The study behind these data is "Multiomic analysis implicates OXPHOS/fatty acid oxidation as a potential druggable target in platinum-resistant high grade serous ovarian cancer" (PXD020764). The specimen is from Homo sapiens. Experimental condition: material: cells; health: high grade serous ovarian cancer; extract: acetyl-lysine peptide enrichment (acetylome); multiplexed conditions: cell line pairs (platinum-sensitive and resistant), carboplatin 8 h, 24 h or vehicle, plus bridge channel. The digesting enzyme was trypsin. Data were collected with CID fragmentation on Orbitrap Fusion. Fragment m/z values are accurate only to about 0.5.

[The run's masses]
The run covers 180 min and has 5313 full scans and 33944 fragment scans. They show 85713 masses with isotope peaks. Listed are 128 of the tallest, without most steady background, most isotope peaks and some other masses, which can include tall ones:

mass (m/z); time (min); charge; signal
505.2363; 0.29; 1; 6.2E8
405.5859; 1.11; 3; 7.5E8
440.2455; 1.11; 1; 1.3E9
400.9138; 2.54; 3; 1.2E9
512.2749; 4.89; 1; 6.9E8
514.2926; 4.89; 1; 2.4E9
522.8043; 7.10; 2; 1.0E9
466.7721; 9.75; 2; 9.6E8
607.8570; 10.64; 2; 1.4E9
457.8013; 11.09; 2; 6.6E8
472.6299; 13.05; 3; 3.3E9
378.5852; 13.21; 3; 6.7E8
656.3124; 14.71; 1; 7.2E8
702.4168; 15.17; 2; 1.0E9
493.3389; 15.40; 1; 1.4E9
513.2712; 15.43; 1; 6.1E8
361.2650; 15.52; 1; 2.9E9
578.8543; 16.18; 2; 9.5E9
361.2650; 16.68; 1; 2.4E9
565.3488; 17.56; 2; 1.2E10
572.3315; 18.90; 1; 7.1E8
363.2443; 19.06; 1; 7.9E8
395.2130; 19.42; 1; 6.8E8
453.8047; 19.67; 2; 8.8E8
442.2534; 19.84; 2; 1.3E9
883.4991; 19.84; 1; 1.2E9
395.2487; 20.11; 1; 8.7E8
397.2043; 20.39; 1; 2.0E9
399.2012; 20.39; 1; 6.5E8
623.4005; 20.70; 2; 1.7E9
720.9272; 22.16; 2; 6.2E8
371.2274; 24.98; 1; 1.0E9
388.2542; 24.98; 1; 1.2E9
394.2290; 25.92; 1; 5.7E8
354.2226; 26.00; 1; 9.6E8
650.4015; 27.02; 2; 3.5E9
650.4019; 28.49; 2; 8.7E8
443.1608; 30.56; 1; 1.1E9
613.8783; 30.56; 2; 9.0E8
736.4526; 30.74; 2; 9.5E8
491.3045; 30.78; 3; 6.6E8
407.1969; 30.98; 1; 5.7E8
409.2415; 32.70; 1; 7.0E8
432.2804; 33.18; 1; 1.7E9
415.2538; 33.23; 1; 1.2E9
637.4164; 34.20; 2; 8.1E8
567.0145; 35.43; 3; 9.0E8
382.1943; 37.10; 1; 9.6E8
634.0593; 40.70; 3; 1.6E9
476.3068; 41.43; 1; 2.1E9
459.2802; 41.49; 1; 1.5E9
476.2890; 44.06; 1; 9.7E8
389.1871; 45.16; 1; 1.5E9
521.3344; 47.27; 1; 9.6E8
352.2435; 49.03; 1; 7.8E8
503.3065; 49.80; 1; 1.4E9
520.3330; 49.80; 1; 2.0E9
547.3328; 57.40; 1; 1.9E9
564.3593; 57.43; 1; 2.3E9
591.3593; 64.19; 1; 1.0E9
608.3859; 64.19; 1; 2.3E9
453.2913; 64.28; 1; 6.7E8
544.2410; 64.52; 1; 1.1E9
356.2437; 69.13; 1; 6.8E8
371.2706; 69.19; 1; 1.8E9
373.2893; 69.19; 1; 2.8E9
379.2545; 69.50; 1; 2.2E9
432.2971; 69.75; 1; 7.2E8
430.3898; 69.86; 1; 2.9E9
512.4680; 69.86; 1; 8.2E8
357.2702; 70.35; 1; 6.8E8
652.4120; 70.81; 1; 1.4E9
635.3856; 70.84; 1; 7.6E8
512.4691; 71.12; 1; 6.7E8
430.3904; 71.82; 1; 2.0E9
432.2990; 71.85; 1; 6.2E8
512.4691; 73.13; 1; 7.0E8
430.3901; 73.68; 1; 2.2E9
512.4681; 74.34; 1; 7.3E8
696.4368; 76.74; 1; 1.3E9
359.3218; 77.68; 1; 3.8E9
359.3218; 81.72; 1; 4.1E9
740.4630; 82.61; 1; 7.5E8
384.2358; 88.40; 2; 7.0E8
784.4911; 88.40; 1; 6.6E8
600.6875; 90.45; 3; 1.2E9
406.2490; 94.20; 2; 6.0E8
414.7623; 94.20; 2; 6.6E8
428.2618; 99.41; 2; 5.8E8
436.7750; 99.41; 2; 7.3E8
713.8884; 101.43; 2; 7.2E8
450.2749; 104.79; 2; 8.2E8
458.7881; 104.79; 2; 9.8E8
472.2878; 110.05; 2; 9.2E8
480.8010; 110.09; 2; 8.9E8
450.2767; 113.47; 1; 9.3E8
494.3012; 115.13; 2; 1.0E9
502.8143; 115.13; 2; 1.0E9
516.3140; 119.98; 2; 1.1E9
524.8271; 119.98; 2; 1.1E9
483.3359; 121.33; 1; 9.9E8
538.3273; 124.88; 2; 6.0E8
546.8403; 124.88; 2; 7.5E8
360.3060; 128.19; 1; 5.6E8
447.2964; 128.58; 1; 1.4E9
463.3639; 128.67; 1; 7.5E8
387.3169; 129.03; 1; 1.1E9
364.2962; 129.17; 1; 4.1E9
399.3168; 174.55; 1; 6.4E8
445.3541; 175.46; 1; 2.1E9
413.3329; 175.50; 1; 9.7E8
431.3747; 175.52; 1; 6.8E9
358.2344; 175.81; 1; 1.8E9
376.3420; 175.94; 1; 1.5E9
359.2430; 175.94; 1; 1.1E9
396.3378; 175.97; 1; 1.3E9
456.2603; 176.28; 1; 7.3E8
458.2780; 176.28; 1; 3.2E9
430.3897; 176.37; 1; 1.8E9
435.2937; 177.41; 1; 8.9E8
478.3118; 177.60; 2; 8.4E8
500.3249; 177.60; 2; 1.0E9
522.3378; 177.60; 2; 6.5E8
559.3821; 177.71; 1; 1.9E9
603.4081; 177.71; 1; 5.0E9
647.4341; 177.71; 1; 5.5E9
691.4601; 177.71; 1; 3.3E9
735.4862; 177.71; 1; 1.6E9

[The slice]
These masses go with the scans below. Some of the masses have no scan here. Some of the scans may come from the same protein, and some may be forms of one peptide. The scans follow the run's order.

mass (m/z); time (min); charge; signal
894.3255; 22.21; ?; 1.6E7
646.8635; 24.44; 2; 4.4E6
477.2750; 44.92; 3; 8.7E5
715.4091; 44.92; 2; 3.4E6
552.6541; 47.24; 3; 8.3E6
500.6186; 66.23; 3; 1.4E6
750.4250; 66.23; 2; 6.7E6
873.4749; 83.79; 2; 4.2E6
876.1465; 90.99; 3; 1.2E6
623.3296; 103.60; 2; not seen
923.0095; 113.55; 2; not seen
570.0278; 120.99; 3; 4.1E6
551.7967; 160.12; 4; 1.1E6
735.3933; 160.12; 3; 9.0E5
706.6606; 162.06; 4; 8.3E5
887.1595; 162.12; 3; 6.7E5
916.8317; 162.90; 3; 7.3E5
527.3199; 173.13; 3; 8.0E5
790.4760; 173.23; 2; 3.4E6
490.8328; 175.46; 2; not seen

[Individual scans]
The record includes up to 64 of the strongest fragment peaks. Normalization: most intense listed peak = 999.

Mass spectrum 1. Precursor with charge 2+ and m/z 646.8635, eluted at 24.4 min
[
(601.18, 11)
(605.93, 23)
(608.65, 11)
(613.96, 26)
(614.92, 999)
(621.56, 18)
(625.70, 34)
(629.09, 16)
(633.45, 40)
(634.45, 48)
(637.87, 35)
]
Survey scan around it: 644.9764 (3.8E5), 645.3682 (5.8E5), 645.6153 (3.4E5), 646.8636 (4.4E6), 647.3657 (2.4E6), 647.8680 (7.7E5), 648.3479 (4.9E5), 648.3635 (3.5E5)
Fragment matches: parent-H2O^2+ (637.87)
ID: (tmt)-ASM(ox)GVLSGK(ac)R
How sure: weak
Other possibilities: -
Protein: TP53-binding protein 1 (TP53BP1, Q12888), if the peptide is right

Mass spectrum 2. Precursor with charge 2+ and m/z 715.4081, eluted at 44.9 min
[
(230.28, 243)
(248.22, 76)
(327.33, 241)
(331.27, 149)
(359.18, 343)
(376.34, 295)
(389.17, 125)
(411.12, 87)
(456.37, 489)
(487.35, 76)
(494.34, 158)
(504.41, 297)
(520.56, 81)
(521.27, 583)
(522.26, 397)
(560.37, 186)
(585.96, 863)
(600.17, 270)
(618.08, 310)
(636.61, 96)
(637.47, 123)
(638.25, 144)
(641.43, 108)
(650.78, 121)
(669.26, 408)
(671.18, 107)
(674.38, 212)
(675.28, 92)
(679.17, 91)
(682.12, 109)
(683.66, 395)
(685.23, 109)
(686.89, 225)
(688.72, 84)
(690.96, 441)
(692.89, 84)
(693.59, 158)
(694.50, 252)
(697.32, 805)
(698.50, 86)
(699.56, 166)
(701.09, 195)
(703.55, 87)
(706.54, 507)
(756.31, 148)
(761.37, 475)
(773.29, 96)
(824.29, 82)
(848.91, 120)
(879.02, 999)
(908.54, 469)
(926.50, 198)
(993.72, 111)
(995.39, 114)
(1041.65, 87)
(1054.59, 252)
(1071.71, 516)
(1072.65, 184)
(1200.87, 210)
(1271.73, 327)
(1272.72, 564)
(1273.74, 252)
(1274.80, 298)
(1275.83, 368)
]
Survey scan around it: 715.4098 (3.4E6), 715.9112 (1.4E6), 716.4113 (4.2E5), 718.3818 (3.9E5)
Fragment matches: y1 +K(tmt) (376.34) | y2 +Q (504.41) | y3 +K(ac) (674.38) | y4 +S (761.37) | y5 +F (908.54) | y6 +Y (1071.71) | b1 +(tmt)-E (359.18) | b3 +YF (669.26) | b4 +S (756.31) | b5 +K(ac) (926.50) | b6 +Q (1054.59) | y2-NH3 (487.35) | a1 (331.27) | a2 (494.34) | a3 (641.43) | parent-H2O^2+ (706.54) | y3 iso1 (675.28) | y6 iso1 (1072.65)
ID: (tmt)-EYFSK(ac)QK(tmt)
How sure: very strong
Other possibilities: -
Protein: Peroxiredoxin-1 (PRDX1, Q06830)

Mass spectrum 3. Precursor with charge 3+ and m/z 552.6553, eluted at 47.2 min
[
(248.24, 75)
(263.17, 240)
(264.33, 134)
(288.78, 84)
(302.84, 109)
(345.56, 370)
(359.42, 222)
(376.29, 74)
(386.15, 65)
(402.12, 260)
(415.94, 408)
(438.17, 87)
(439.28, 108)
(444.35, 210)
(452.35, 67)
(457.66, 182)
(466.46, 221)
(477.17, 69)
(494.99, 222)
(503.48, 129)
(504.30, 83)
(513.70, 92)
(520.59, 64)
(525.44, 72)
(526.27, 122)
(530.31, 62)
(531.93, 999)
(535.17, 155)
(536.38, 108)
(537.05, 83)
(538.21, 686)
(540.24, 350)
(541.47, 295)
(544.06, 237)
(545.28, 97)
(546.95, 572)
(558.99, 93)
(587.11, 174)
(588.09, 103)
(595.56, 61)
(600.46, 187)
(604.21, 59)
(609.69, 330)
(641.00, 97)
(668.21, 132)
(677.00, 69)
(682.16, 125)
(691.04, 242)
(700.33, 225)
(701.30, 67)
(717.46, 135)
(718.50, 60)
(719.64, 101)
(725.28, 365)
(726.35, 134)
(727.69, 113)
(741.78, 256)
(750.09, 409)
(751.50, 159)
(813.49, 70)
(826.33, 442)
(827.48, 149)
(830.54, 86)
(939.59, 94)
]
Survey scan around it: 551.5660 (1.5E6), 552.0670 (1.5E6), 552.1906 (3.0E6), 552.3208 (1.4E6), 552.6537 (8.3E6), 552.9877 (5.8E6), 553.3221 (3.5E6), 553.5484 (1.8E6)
Fragment matches: y4 (540.24) | y5 +Q (668.21) | y6 +G (725.28) | y7 +T (826.33) | y8 +I (939.59) | b1 +(tmt)-R (386.15) | b3 +AF (604.21) | b3^2+ (302.84) | b4 +I (717.46) | b4^2+ (359.42) | b5 +I (830.54) | b5^2+ (415.94) | b6^2+ +T (466.46) | b7^2+ +G (494.99) | b8^2+ +Q (558.99) | b9^2+ +T (609.69) | b10^2+ +Y (691.04) | b4-NH3 (700.33) | b5-NH3 (813.49) | y3 or b2-H2O (439.28) | y10^2+ or b9-H2O^2+ (600.46) | parent-H2O^3+ (546.95) | b4-NH3 iso1 (701.30) | b4 iso1 (718.50) | y6 iso1 (726.35) | y7 iso1 (827.48)
ID: (tmt)-RAFIITGQTYTR
How sure: very strong
Other possibilities: -
Protein: Adenylosuccinate lyase (ADSL, P30566)

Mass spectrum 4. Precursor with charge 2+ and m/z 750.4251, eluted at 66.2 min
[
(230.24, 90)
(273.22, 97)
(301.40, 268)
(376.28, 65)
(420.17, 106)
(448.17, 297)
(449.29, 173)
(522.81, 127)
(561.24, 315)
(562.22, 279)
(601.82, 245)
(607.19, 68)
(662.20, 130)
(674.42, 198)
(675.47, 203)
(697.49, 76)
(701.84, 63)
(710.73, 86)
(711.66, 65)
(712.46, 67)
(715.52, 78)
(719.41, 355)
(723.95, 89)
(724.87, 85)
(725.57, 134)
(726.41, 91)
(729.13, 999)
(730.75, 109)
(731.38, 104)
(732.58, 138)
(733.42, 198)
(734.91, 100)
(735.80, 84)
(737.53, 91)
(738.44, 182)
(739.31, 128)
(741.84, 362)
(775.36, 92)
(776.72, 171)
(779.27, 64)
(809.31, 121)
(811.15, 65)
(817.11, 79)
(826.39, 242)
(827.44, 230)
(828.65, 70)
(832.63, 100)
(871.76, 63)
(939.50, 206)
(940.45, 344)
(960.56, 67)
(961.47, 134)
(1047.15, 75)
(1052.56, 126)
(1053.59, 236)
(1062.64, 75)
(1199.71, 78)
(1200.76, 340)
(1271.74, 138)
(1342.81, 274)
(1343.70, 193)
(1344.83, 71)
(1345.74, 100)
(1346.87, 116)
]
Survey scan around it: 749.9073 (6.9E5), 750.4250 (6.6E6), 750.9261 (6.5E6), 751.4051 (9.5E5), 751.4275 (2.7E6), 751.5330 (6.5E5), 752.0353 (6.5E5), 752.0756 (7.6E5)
Relative to scan 3, the neutral mass is about 156.11 Da lighter. Recurring here: that scan's y6, y7 and y8. Shifted by that mass: scan 3's b3 to 448.17 (b2 here), b4 to 561.24 (b3 here), b5 to 674.42 (b4 here).
Fragment matches: y6 (725.57) | y7 +T (826.39) | y8 +I (939.50) | y9 +I (1052.56) | y10 +F (1199.71) | b1 +(tmt)-A (301.40) | b2 +F (448.17) | b3 +I (561.24) | b4 +I (674.42) | b5 +T (775.36) | b6 +G (832.63) | b7 +Q (960.56) | y7-NH3 (809.31) | a1 (273.22) | a2 (420.17) | parent-H2O^2+ (741.84)
ID: (tmt)-AFIITGQTYTR
How sure: very strong
Other possibilities: -
Protein: Adenylosuccinate lyase (ADSL, P30566)

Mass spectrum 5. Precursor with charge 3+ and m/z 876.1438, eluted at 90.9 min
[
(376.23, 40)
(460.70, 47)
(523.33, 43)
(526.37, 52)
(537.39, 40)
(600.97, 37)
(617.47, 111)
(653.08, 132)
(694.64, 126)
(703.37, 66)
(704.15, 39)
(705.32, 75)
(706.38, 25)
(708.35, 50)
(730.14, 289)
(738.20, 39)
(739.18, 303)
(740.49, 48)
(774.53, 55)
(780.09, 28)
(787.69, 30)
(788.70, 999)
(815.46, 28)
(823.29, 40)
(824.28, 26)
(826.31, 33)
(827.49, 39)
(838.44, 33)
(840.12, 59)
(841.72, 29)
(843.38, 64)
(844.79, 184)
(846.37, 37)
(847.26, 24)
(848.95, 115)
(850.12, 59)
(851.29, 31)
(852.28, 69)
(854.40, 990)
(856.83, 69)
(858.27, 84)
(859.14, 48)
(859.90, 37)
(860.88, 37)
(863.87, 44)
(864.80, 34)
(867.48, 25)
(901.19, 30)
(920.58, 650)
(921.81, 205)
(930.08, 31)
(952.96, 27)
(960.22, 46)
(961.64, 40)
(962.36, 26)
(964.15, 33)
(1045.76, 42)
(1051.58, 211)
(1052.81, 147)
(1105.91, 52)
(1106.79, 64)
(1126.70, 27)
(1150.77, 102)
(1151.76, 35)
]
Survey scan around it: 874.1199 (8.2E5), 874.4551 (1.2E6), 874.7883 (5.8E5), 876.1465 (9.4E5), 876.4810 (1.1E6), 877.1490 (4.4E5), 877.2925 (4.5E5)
Fragment matches: y1 +K(tmt) (376.23) | y2 +F (523.33) | y4 +GQ (708.35) | y6 +PD (920.58) | y7 +M (1051.58) | y8 +V (1150.77) | y15^2+ (961.64) | b3 +(tmt)-IGH (537.39) | b5 +PA (705.32) | b9^2+ (617.47) | b12^2+ +ATA (739.18) | b13^2+ +V (788.70) | b14^2+ +M (854.40) | b16^2+ +PD (960.22) | b11-H2O^2+ (694.64) | b12-H2O^2+ (730.14) | b10^2+ or y10-H2O^2+ (653.08) | b5 iso1 (706.38) | y8 iso1 (1151.76)
ID: (tmt)-IGHPAPNFK(ac)ATAVMPDGQFK(tmt)
How sure: very strong
Other possibilities: -
Protein: Peroxiredoxin-1 (PRDX1, Q06830)

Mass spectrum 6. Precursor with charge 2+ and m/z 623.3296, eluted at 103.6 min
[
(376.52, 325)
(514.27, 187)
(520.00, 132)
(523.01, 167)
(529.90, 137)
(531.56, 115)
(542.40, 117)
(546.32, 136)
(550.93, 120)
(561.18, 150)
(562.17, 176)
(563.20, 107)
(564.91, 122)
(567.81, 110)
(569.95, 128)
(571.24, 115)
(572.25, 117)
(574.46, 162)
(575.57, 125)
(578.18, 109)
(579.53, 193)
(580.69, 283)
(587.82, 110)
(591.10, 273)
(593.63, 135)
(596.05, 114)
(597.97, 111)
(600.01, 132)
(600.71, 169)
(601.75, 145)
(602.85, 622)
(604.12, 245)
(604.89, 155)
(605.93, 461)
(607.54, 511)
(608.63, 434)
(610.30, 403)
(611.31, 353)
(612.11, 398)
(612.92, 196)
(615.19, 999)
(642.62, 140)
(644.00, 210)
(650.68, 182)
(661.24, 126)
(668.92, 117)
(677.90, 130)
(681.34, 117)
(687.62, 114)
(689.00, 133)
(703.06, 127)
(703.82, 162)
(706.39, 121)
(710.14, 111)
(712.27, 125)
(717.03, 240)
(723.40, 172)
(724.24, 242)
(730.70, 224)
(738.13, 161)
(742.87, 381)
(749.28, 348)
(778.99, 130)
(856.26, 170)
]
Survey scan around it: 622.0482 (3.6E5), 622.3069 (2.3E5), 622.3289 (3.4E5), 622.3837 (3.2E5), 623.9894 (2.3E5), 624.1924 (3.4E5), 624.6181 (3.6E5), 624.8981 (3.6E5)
Fragment matches: no assignments
ID: no peptide assigned

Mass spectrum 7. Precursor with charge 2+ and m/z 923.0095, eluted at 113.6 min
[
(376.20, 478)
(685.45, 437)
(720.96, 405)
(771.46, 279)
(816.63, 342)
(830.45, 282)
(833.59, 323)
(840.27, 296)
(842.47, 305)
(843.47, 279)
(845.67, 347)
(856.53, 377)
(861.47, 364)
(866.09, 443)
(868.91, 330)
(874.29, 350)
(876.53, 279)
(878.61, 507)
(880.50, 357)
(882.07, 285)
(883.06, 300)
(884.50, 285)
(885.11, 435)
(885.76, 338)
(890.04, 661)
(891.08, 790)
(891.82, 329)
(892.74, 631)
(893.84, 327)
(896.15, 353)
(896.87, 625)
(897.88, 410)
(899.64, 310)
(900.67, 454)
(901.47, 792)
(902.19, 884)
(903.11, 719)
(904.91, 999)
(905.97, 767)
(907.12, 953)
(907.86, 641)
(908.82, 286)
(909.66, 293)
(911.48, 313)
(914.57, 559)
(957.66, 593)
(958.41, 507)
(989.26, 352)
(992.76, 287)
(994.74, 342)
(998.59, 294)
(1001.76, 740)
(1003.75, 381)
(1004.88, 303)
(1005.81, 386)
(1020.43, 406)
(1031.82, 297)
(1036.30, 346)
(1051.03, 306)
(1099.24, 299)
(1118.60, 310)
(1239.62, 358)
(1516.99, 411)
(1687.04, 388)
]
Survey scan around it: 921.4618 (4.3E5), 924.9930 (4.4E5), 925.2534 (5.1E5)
Fragment matches: y6 (840.27) | y7 +Y (1003.75) | y12 (1516.99) | b5 (771.46) | b6 +A (842.47) | b8 +YL (1118.60) | y7 iso1 (1004.88)
ID: (tmt)-VLNSQAYLLFYER
How sure: strong
Other possibilities: -
Protein: Ubiquitin carboxyl-terminal hydrolase 16 (USP16, Q9Y5T5)

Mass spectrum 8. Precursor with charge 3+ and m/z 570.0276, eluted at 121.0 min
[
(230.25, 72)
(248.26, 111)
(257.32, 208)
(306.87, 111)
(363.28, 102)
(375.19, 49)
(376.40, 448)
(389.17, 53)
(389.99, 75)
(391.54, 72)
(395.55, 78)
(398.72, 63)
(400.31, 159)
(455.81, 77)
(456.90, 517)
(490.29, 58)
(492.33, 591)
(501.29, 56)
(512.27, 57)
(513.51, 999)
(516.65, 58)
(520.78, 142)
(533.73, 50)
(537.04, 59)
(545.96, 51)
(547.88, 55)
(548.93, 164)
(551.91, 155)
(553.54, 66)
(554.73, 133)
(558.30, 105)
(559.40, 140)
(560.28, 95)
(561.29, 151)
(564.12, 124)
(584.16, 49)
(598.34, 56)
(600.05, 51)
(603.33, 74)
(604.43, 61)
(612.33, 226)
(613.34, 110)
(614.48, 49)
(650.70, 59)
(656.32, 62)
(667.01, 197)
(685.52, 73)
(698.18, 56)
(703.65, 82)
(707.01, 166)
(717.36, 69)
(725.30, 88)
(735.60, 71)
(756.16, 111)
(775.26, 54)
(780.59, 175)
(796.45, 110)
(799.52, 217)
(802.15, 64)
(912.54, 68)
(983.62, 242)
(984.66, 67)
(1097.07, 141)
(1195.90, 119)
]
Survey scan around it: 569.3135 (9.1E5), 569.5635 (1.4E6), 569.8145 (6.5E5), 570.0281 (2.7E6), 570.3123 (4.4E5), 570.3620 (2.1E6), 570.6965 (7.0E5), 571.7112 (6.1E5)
Fragment matches: y1 +K(tmt) (376.40) | y2 +H (513.51) | y2^2+ (257.32) | y3 +V (612.33) | y3^2+ (306.87) | y4^2+ +L (363.28) | y5 +A (796.45) | b5 (799.52) | b5^2+ (400.31) | b6 +L (912.54) | b6^2+ (456.90) | b7 +A (983.62) | b7^2+ (492.33) | b9 +LV (1195.90) | b10^2+ +H (667.01) | parent-H2O^3+ (564.12) | b7 iso1 (984.66)
ID: (tmt)-VGLNWLALVHK(tmt)
How sure: very strong
Other possibilities: -
Protein: SWI/SNF-related matrix-associated actin-dependent regulator of chromatin subfamily A containing DEAD/H box 1 (SMARCAD1, Q9H4L7)

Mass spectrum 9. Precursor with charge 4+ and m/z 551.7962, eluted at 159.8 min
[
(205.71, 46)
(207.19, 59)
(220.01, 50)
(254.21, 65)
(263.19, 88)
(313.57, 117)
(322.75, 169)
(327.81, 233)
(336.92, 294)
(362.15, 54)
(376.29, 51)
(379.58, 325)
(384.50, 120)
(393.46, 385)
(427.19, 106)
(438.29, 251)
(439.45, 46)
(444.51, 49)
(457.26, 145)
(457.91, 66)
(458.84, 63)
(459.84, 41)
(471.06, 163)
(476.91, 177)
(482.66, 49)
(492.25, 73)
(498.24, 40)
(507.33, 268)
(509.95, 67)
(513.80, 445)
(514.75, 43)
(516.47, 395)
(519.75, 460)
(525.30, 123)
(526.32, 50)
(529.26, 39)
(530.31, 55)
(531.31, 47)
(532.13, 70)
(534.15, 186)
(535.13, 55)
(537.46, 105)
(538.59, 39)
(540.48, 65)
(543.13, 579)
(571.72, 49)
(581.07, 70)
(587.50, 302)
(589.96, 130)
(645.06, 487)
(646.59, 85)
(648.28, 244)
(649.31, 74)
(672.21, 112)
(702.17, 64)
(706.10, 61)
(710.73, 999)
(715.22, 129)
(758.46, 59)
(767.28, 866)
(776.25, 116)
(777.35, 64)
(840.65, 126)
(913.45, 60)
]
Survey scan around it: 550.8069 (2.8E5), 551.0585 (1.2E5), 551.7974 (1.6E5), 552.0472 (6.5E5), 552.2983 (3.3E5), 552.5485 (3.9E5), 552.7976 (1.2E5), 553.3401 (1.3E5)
Fragment matches: y4 (492.25) | y6 +VG (648.28) | y7 +Q (776.25) | y8^2+ +H (457.26) | y9^2+ +I (513.80) | y10^2+ +F (587.50) | y11^2+ +D (645.06) | y12^2+ +M (710.73) | y13^2+ +L (767.28) | y14^2+ +F (840.65) | b2 +(tmt)-AH (438.29) | b3 +S (525.30) | b3^2+ (263.19) | b4 +F (672.21) | b4^2+ (336.92) | b5^2+ +L (393.46) | b7^2+ +MD (516.47) | b9^2+ +FI (646.59) | b10^2+ +H (715.22) | b11^3+ +Q (519.75) | y3-NH3 (362.15) | b3-H2O (507.33) | b8^2+ or y15^3+ (589.96) | b2 iso1 (439.45) | b3 iso1 (526.32) | y6 iso1 (649.31) | y7 iso1 (777.35)
ID: (tmt)-AHSFLMDFIHQVGLFGR
How sure: very strong
Other possibilities: -
Protein: Nuclear pore complex protein Nup133 (NUP133, Q8WUM0)

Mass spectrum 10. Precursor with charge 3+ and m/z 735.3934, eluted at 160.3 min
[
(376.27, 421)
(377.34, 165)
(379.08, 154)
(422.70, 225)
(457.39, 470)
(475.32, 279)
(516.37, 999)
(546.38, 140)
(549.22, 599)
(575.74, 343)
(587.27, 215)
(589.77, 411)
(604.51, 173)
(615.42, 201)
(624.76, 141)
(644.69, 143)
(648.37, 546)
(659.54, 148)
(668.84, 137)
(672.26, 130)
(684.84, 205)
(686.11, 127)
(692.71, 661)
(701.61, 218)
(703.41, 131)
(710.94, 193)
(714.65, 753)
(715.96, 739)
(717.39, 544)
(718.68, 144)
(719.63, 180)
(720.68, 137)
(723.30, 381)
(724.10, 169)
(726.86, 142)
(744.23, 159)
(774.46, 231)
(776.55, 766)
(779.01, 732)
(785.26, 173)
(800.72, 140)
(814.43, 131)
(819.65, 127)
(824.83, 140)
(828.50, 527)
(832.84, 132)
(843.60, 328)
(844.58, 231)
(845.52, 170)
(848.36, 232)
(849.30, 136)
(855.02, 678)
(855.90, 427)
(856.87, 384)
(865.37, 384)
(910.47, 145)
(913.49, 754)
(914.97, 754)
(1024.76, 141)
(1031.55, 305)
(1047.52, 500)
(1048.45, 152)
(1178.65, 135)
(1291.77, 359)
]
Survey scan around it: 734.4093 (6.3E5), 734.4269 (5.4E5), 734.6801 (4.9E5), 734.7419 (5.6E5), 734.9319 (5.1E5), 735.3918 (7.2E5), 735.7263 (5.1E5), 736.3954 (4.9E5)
Same neutral mass as scan 9, in a different charge state. Shared peaks include that scan's b4, b7^2+, y6, y7, y8^2+ and y10^2+.
Fragment matches: y3 +FGR (379.08) | y5 +GL (549.22) | y6 +V (648.37) | y7 +Q (776.55) | y8^2+ +H (457.39) | y10^2+ +FI (587.27) | b4 (672.26) | b5 +L (785.26) | b7 +MD (1031.55) | b7^2+ (516.37) | b8 +F (1178.65) | b9 +I (1291.77) | b10^2+ +H (714.65) | b11^2+ +Q (779.01) | b12^2+ +V (828.50) | y4-NH3 (475.32) | b12-H2O^2+ (819.65) | b8^2+ or y15^3+ (589.77) | y8 or b14^2+ (913.49)
ID: (tmt)-AHSFLMDFIHQVGLFGR
How sure: very strong
Other possibilities: -
Protein: Nuclear pore complex protein Nup133 (NUP133, Q8WUM0)

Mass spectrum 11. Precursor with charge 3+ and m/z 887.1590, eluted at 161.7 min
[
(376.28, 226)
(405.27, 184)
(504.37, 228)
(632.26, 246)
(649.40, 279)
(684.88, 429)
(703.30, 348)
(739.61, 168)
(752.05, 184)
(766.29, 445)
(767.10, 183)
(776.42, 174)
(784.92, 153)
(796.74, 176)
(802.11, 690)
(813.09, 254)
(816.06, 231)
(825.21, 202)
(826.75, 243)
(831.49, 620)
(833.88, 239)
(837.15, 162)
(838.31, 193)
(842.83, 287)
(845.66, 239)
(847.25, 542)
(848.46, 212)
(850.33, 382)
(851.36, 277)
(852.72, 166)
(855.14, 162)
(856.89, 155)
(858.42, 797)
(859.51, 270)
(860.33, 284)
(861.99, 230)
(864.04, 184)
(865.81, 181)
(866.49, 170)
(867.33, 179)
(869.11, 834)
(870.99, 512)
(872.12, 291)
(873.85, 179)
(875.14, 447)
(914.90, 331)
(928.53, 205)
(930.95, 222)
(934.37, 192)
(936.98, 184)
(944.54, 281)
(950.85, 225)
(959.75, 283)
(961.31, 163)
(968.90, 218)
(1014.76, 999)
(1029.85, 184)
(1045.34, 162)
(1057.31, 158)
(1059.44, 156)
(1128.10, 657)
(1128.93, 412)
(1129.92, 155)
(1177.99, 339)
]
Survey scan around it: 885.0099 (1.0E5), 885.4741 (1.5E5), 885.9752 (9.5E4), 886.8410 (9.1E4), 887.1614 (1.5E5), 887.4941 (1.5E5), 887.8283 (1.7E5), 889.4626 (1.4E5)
Fragment matches: y3 +VMR (405.27) | y4 +V (504.37) | y5 +Q (632.26) | y6 +A (703.30) | y7 +Q (831.49) | y8 +L (944.54) | b5 (845.66) | b6 +N (959.75) | b10^2+ (684.88) | b11^2+ +Y (766.29) | b12^2+ +A (802.11) | b13^2+ +L (858.42) | b14^2+ +L (914.90) | b16^2+ +QA (1014.76) | b18^2+ +QV (1128.10) | b19^2+ +V (1177.99)
ID: (tmt)-NM(ox)LLQNPQLAYALLQAQVVMR
How sure: very strong
Other possibilities: -
Protein: Cleavage stimulation factor subunit 2 (CSTF2, P33240) (or a close relative)

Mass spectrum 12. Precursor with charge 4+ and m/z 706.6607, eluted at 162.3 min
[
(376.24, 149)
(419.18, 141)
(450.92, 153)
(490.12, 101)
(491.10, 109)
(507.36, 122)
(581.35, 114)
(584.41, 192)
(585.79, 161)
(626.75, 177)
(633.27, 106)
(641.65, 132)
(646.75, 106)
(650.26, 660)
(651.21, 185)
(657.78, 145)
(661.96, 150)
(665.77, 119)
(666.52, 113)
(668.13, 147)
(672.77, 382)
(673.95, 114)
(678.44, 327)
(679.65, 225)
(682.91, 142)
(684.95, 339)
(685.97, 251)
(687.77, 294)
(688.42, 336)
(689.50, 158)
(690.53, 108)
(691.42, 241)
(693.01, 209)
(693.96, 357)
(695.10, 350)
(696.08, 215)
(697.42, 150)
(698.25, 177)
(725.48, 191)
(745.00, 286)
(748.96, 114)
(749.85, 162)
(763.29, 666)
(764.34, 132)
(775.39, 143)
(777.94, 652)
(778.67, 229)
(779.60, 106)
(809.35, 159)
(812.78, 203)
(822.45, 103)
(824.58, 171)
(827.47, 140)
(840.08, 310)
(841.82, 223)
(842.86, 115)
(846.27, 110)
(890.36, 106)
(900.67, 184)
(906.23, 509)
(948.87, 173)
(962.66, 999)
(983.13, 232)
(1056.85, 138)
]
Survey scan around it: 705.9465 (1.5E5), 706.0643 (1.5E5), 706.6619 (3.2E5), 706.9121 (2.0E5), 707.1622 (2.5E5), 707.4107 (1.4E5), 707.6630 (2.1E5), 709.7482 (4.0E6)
Fragment matches: y5 (650.26) | y6 +I (763.29) | y11^2+ (693.01) | y16^2+ (983.13) | y17^2+ +F (1056.85) | b3 +(tmt)-LIQ (584.41) | b11^2+ (777.94) | b12^2+ +Q (841.82) | b13^2+ +Q (906.23) | b14^2+ +L (962.66) | y5-NH3 (633.27) | y5 iso1 (651.21) | y6 iso1 (764.34)
ID: (tmt)-LIQQFLTLRPDQQLHIFNTLR
How sure: very strong
Other possibilities: -
Protein: Phosphatidate cytidylyltransferase 2 (CDS2, O95674)

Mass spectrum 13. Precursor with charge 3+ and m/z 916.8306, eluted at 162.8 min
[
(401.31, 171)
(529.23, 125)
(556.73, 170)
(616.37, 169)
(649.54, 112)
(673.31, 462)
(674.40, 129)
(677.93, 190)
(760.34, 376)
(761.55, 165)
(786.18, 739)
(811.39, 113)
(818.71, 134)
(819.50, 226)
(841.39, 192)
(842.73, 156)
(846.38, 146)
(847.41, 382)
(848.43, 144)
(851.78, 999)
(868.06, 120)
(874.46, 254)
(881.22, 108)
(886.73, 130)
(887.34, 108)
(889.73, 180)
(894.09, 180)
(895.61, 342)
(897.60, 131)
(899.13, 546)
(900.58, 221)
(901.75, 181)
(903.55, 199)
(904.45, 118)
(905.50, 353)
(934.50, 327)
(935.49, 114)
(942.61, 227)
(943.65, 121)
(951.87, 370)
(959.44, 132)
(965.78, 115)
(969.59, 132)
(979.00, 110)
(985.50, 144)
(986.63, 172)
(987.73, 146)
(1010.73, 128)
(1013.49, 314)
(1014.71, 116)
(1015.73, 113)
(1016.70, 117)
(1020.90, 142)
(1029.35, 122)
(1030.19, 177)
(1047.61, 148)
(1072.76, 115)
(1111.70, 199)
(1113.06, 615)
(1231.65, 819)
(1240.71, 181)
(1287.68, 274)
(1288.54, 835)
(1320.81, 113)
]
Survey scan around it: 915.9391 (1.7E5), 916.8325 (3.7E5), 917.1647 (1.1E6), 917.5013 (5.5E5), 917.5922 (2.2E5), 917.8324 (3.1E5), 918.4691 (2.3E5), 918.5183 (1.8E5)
Fragment matches: y3 +LIR (401.31) | y4 +Q (529.23) | y5 +S (616.37) | y6 +G (673.31) | y7 +S (760.34) | y8 +S (847.41) | y9 +S (934.50) | y10 +L (1047.61) | b5 (841.39) | b7 +TA (1013.49) | b9 +VQ (1240.71) | b14^2+ (851.78) | b16^2+ +LS (951.87) | b23^2+ (1287.68) | b15-H2O^2+ (899.13) | a7 (985.50) | b16-H2O^2+ or b6 (942.61) | y6 iso1 (674.40) | y8 iso1 (848.43) | y9 iso1 (935.49)
ID: (tmt)-TYSFLTAVQGGSFILSSSGSQLIR
How sure: very strong
Other possibilities: -
Protein: Nuclear pore complex protein Nup133 (NUP133, Q8WUM0)

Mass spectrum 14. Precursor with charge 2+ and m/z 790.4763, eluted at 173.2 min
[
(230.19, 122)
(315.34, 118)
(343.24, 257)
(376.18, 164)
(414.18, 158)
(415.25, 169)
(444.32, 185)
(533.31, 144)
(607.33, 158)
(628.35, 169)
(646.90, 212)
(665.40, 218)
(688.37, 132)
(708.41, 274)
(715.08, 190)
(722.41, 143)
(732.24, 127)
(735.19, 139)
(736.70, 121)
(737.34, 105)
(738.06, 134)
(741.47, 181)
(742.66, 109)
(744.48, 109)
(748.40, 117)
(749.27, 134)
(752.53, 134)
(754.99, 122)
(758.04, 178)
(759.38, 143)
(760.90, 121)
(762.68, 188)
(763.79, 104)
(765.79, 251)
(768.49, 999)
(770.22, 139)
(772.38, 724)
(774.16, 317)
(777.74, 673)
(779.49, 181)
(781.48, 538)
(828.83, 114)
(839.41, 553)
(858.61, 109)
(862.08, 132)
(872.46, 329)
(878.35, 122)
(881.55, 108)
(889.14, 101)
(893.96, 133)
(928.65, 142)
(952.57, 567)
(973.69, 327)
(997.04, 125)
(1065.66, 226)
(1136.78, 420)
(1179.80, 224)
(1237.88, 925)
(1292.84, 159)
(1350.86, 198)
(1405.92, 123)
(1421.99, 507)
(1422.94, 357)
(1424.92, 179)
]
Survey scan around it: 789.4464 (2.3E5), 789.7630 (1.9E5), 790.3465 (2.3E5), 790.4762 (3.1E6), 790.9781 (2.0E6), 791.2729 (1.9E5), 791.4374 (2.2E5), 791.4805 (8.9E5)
Fragment matches: y5 (628.35) | y6 +I (741.47) | y7 +M (872.46) | y8 +T (973.69) | y9 +Y (1136.78) | y10 +T (1237.88) | b1 +(tmt)-L (343.24) | b2 +T (444.32) | b3 +Y (607.33) | b4 +T (708.41) | b5 +M (839.41) | b6 +I (952.57) | b7 +L (1065.66) | b8 +N (1179.80) | b9 +L (1292.84) | b10 +L (1405.92) | a1 (315.34) | parent-H2O^2+ (781.48) | y6 iso1 (742.66)
ID: (tmt)-LTYTMILNLLR
How sure: very strong
Other possibilities: -
Protein: Superkiller complex protein 2 (SKIC2, Q15477)

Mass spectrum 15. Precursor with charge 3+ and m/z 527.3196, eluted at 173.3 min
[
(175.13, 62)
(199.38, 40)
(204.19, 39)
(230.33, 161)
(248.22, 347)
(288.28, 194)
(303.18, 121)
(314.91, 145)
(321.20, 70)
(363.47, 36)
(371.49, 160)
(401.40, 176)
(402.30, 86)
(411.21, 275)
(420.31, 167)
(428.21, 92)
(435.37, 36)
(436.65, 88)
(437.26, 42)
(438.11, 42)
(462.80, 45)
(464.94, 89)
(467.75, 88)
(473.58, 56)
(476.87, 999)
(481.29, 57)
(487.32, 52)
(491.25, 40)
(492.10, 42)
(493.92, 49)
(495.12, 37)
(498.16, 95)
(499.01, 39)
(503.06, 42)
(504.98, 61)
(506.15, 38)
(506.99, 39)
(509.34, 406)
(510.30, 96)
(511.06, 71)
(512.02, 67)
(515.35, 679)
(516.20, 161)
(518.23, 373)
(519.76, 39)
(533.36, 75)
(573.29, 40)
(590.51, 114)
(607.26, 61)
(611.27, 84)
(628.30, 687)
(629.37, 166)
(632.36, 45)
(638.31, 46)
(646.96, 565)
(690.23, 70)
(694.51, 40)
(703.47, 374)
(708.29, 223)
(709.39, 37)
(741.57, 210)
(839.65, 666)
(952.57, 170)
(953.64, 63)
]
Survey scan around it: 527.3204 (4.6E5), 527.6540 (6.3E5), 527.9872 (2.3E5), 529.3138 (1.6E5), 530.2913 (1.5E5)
Same neutral mass as scan 14, in a different charge state and at about the same time. Shared peaks include scan 14's b3, b5, b6 and y6.
Fragment matches: y1 +R (175.13) | y2 +L (288.28) | y3 +L (401.40) | y4 +N (515.35) | y5^2+ +L (314.91) | y6 +I (741.57) | y6^2+ (371.49) | y7^2+ +M (436.65) | y8^2+ +T (487.32) | b3 +(tmt)-LTY (607.26) | b5 +TM (839.65) | b5^2+ (420.31) | b6 +I (952.57) | b6^2+ (476.87) | b7^2+ +L (533.36) | b8^2+ +N (590.51) | b9^2+ +L (646.96) | b10^2+ +L (703.47) | b5-H2O^2+ (411.21) | b6-H2O^2+ (467.75) | b10-H2O^2+ (694.51) | y4 iso1 (516.20) | b6 iso1 (953.64)
ID: (tmt)-LTYTMILNLLR
How sure: very strong
Other possibilities: -
Protein: Superkiller complex protein 2 (SKIC2, Q15477)

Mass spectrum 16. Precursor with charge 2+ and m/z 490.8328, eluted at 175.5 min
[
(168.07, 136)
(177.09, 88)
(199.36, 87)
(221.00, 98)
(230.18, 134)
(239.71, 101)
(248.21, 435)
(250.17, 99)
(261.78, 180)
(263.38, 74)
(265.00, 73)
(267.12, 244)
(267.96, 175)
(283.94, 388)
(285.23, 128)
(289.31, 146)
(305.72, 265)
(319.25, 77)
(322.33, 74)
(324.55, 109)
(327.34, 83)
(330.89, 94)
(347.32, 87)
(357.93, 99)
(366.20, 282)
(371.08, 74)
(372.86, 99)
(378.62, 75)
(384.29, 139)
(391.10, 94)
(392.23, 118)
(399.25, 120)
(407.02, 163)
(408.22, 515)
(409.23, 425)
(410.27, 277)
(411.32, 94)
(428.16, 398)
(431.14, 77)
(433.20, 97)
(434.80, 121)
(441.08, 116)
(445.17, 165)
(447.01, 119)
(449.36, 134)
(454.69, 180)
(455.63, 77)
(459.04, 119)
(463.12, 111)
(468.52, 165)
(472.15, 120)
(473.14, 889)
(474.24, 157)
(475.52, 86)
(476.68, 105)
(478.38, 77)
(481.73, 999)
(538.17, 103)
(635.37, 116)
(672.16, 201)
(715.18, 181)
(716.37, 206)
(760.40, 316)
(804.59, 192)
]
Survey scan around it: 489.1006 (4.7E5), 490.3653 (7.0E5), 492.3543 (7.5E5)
Fragment matches: no assignments
ID: none found

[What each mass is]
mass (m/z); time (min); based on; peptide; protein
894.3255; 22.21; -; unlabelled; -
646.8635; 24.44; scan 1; (tmt)-ASM(ox)GVLSGK(ac)R (uncertain); TP53BP1, if the peptide is right
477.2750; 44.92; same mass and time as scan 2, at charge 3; (tmt)-EYFSK(ac)QK(tmt); PRDX1
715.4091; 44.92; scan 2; (tmt)-EYFSK(ac)QK(tmt); PRDX1
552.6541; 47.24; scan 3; (tmt)-RAFIITGQTYTR; ADSL
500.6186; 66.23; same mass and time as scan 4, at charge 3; (tmt)-AFIITGQTYTR; ADSL
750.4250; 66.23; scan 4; (tmt)-AFIITGQTYTR; ADSL
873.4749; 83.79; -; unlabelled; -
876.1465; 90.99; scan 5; (tmt)-IGHPAPNFK(ac)ATAVMPDGQFK(tmt); PRDX1
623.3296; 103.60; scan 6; unlabelled; -
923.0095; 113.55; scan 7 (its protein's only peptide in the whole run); (tmt)-VLNSQAYLLFYER; USP16 (rests on one peptide)
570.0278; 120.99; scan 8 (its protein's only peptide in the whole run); (tmt)-VGLNWLALVHK(tmt); SMARCAD1 (rests on one peptide)
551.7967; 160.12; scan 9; (tmt)-AHSFLMDFIHQVGLFGR; NUP133
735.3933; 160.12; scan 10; (tmt)-AHSFLMDFIHQVGLFGR; NUP133
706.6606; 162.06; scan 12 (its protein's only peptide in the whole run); (tmt)-LIQQFLTLRPDQQLHIFNTLR; CDS2 (rests on one peptide)
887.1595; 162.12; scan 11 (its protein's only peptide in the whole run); (tmt)-NM(ox)LLQNPQLAYALLQAQVVMR; CSTF2 (or a close relative) (rests on one peptide)
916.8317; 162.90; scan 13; (tmt)-TYSFLTAVQGGSFILSSSGSQLIR; NUP133
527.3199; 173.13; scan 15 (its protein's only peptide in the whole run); (tmt)-LTYTMILNLLR; SKIC2 (rests on one peptide)
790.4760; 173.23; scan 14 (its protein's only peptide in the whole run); (tmt)-LTYTMILNLLR; SKIC2 (rests on one peptide)
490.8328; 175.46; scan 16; unlabelled; -

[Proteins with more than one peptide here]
- Scans 2 and 5: 2 peptides of Peroxiredoxin-1 (PRDX1, Q06830). These scans cover residues 8-27 and 193-199 of its 199 residues.
- Scans 3 and 4: 2 peptides of Adenylosuccinate lyase (ADSL, P30566). These scans cover residues 234-245 of its 484 residues.
- Scans 9, 10 and 13: 2 peptides of Nuclear pore complex protein Nup133 (NUP133, Q8WUM0). These scans cover residues 208-231 and 607-623 of its 1156 residues.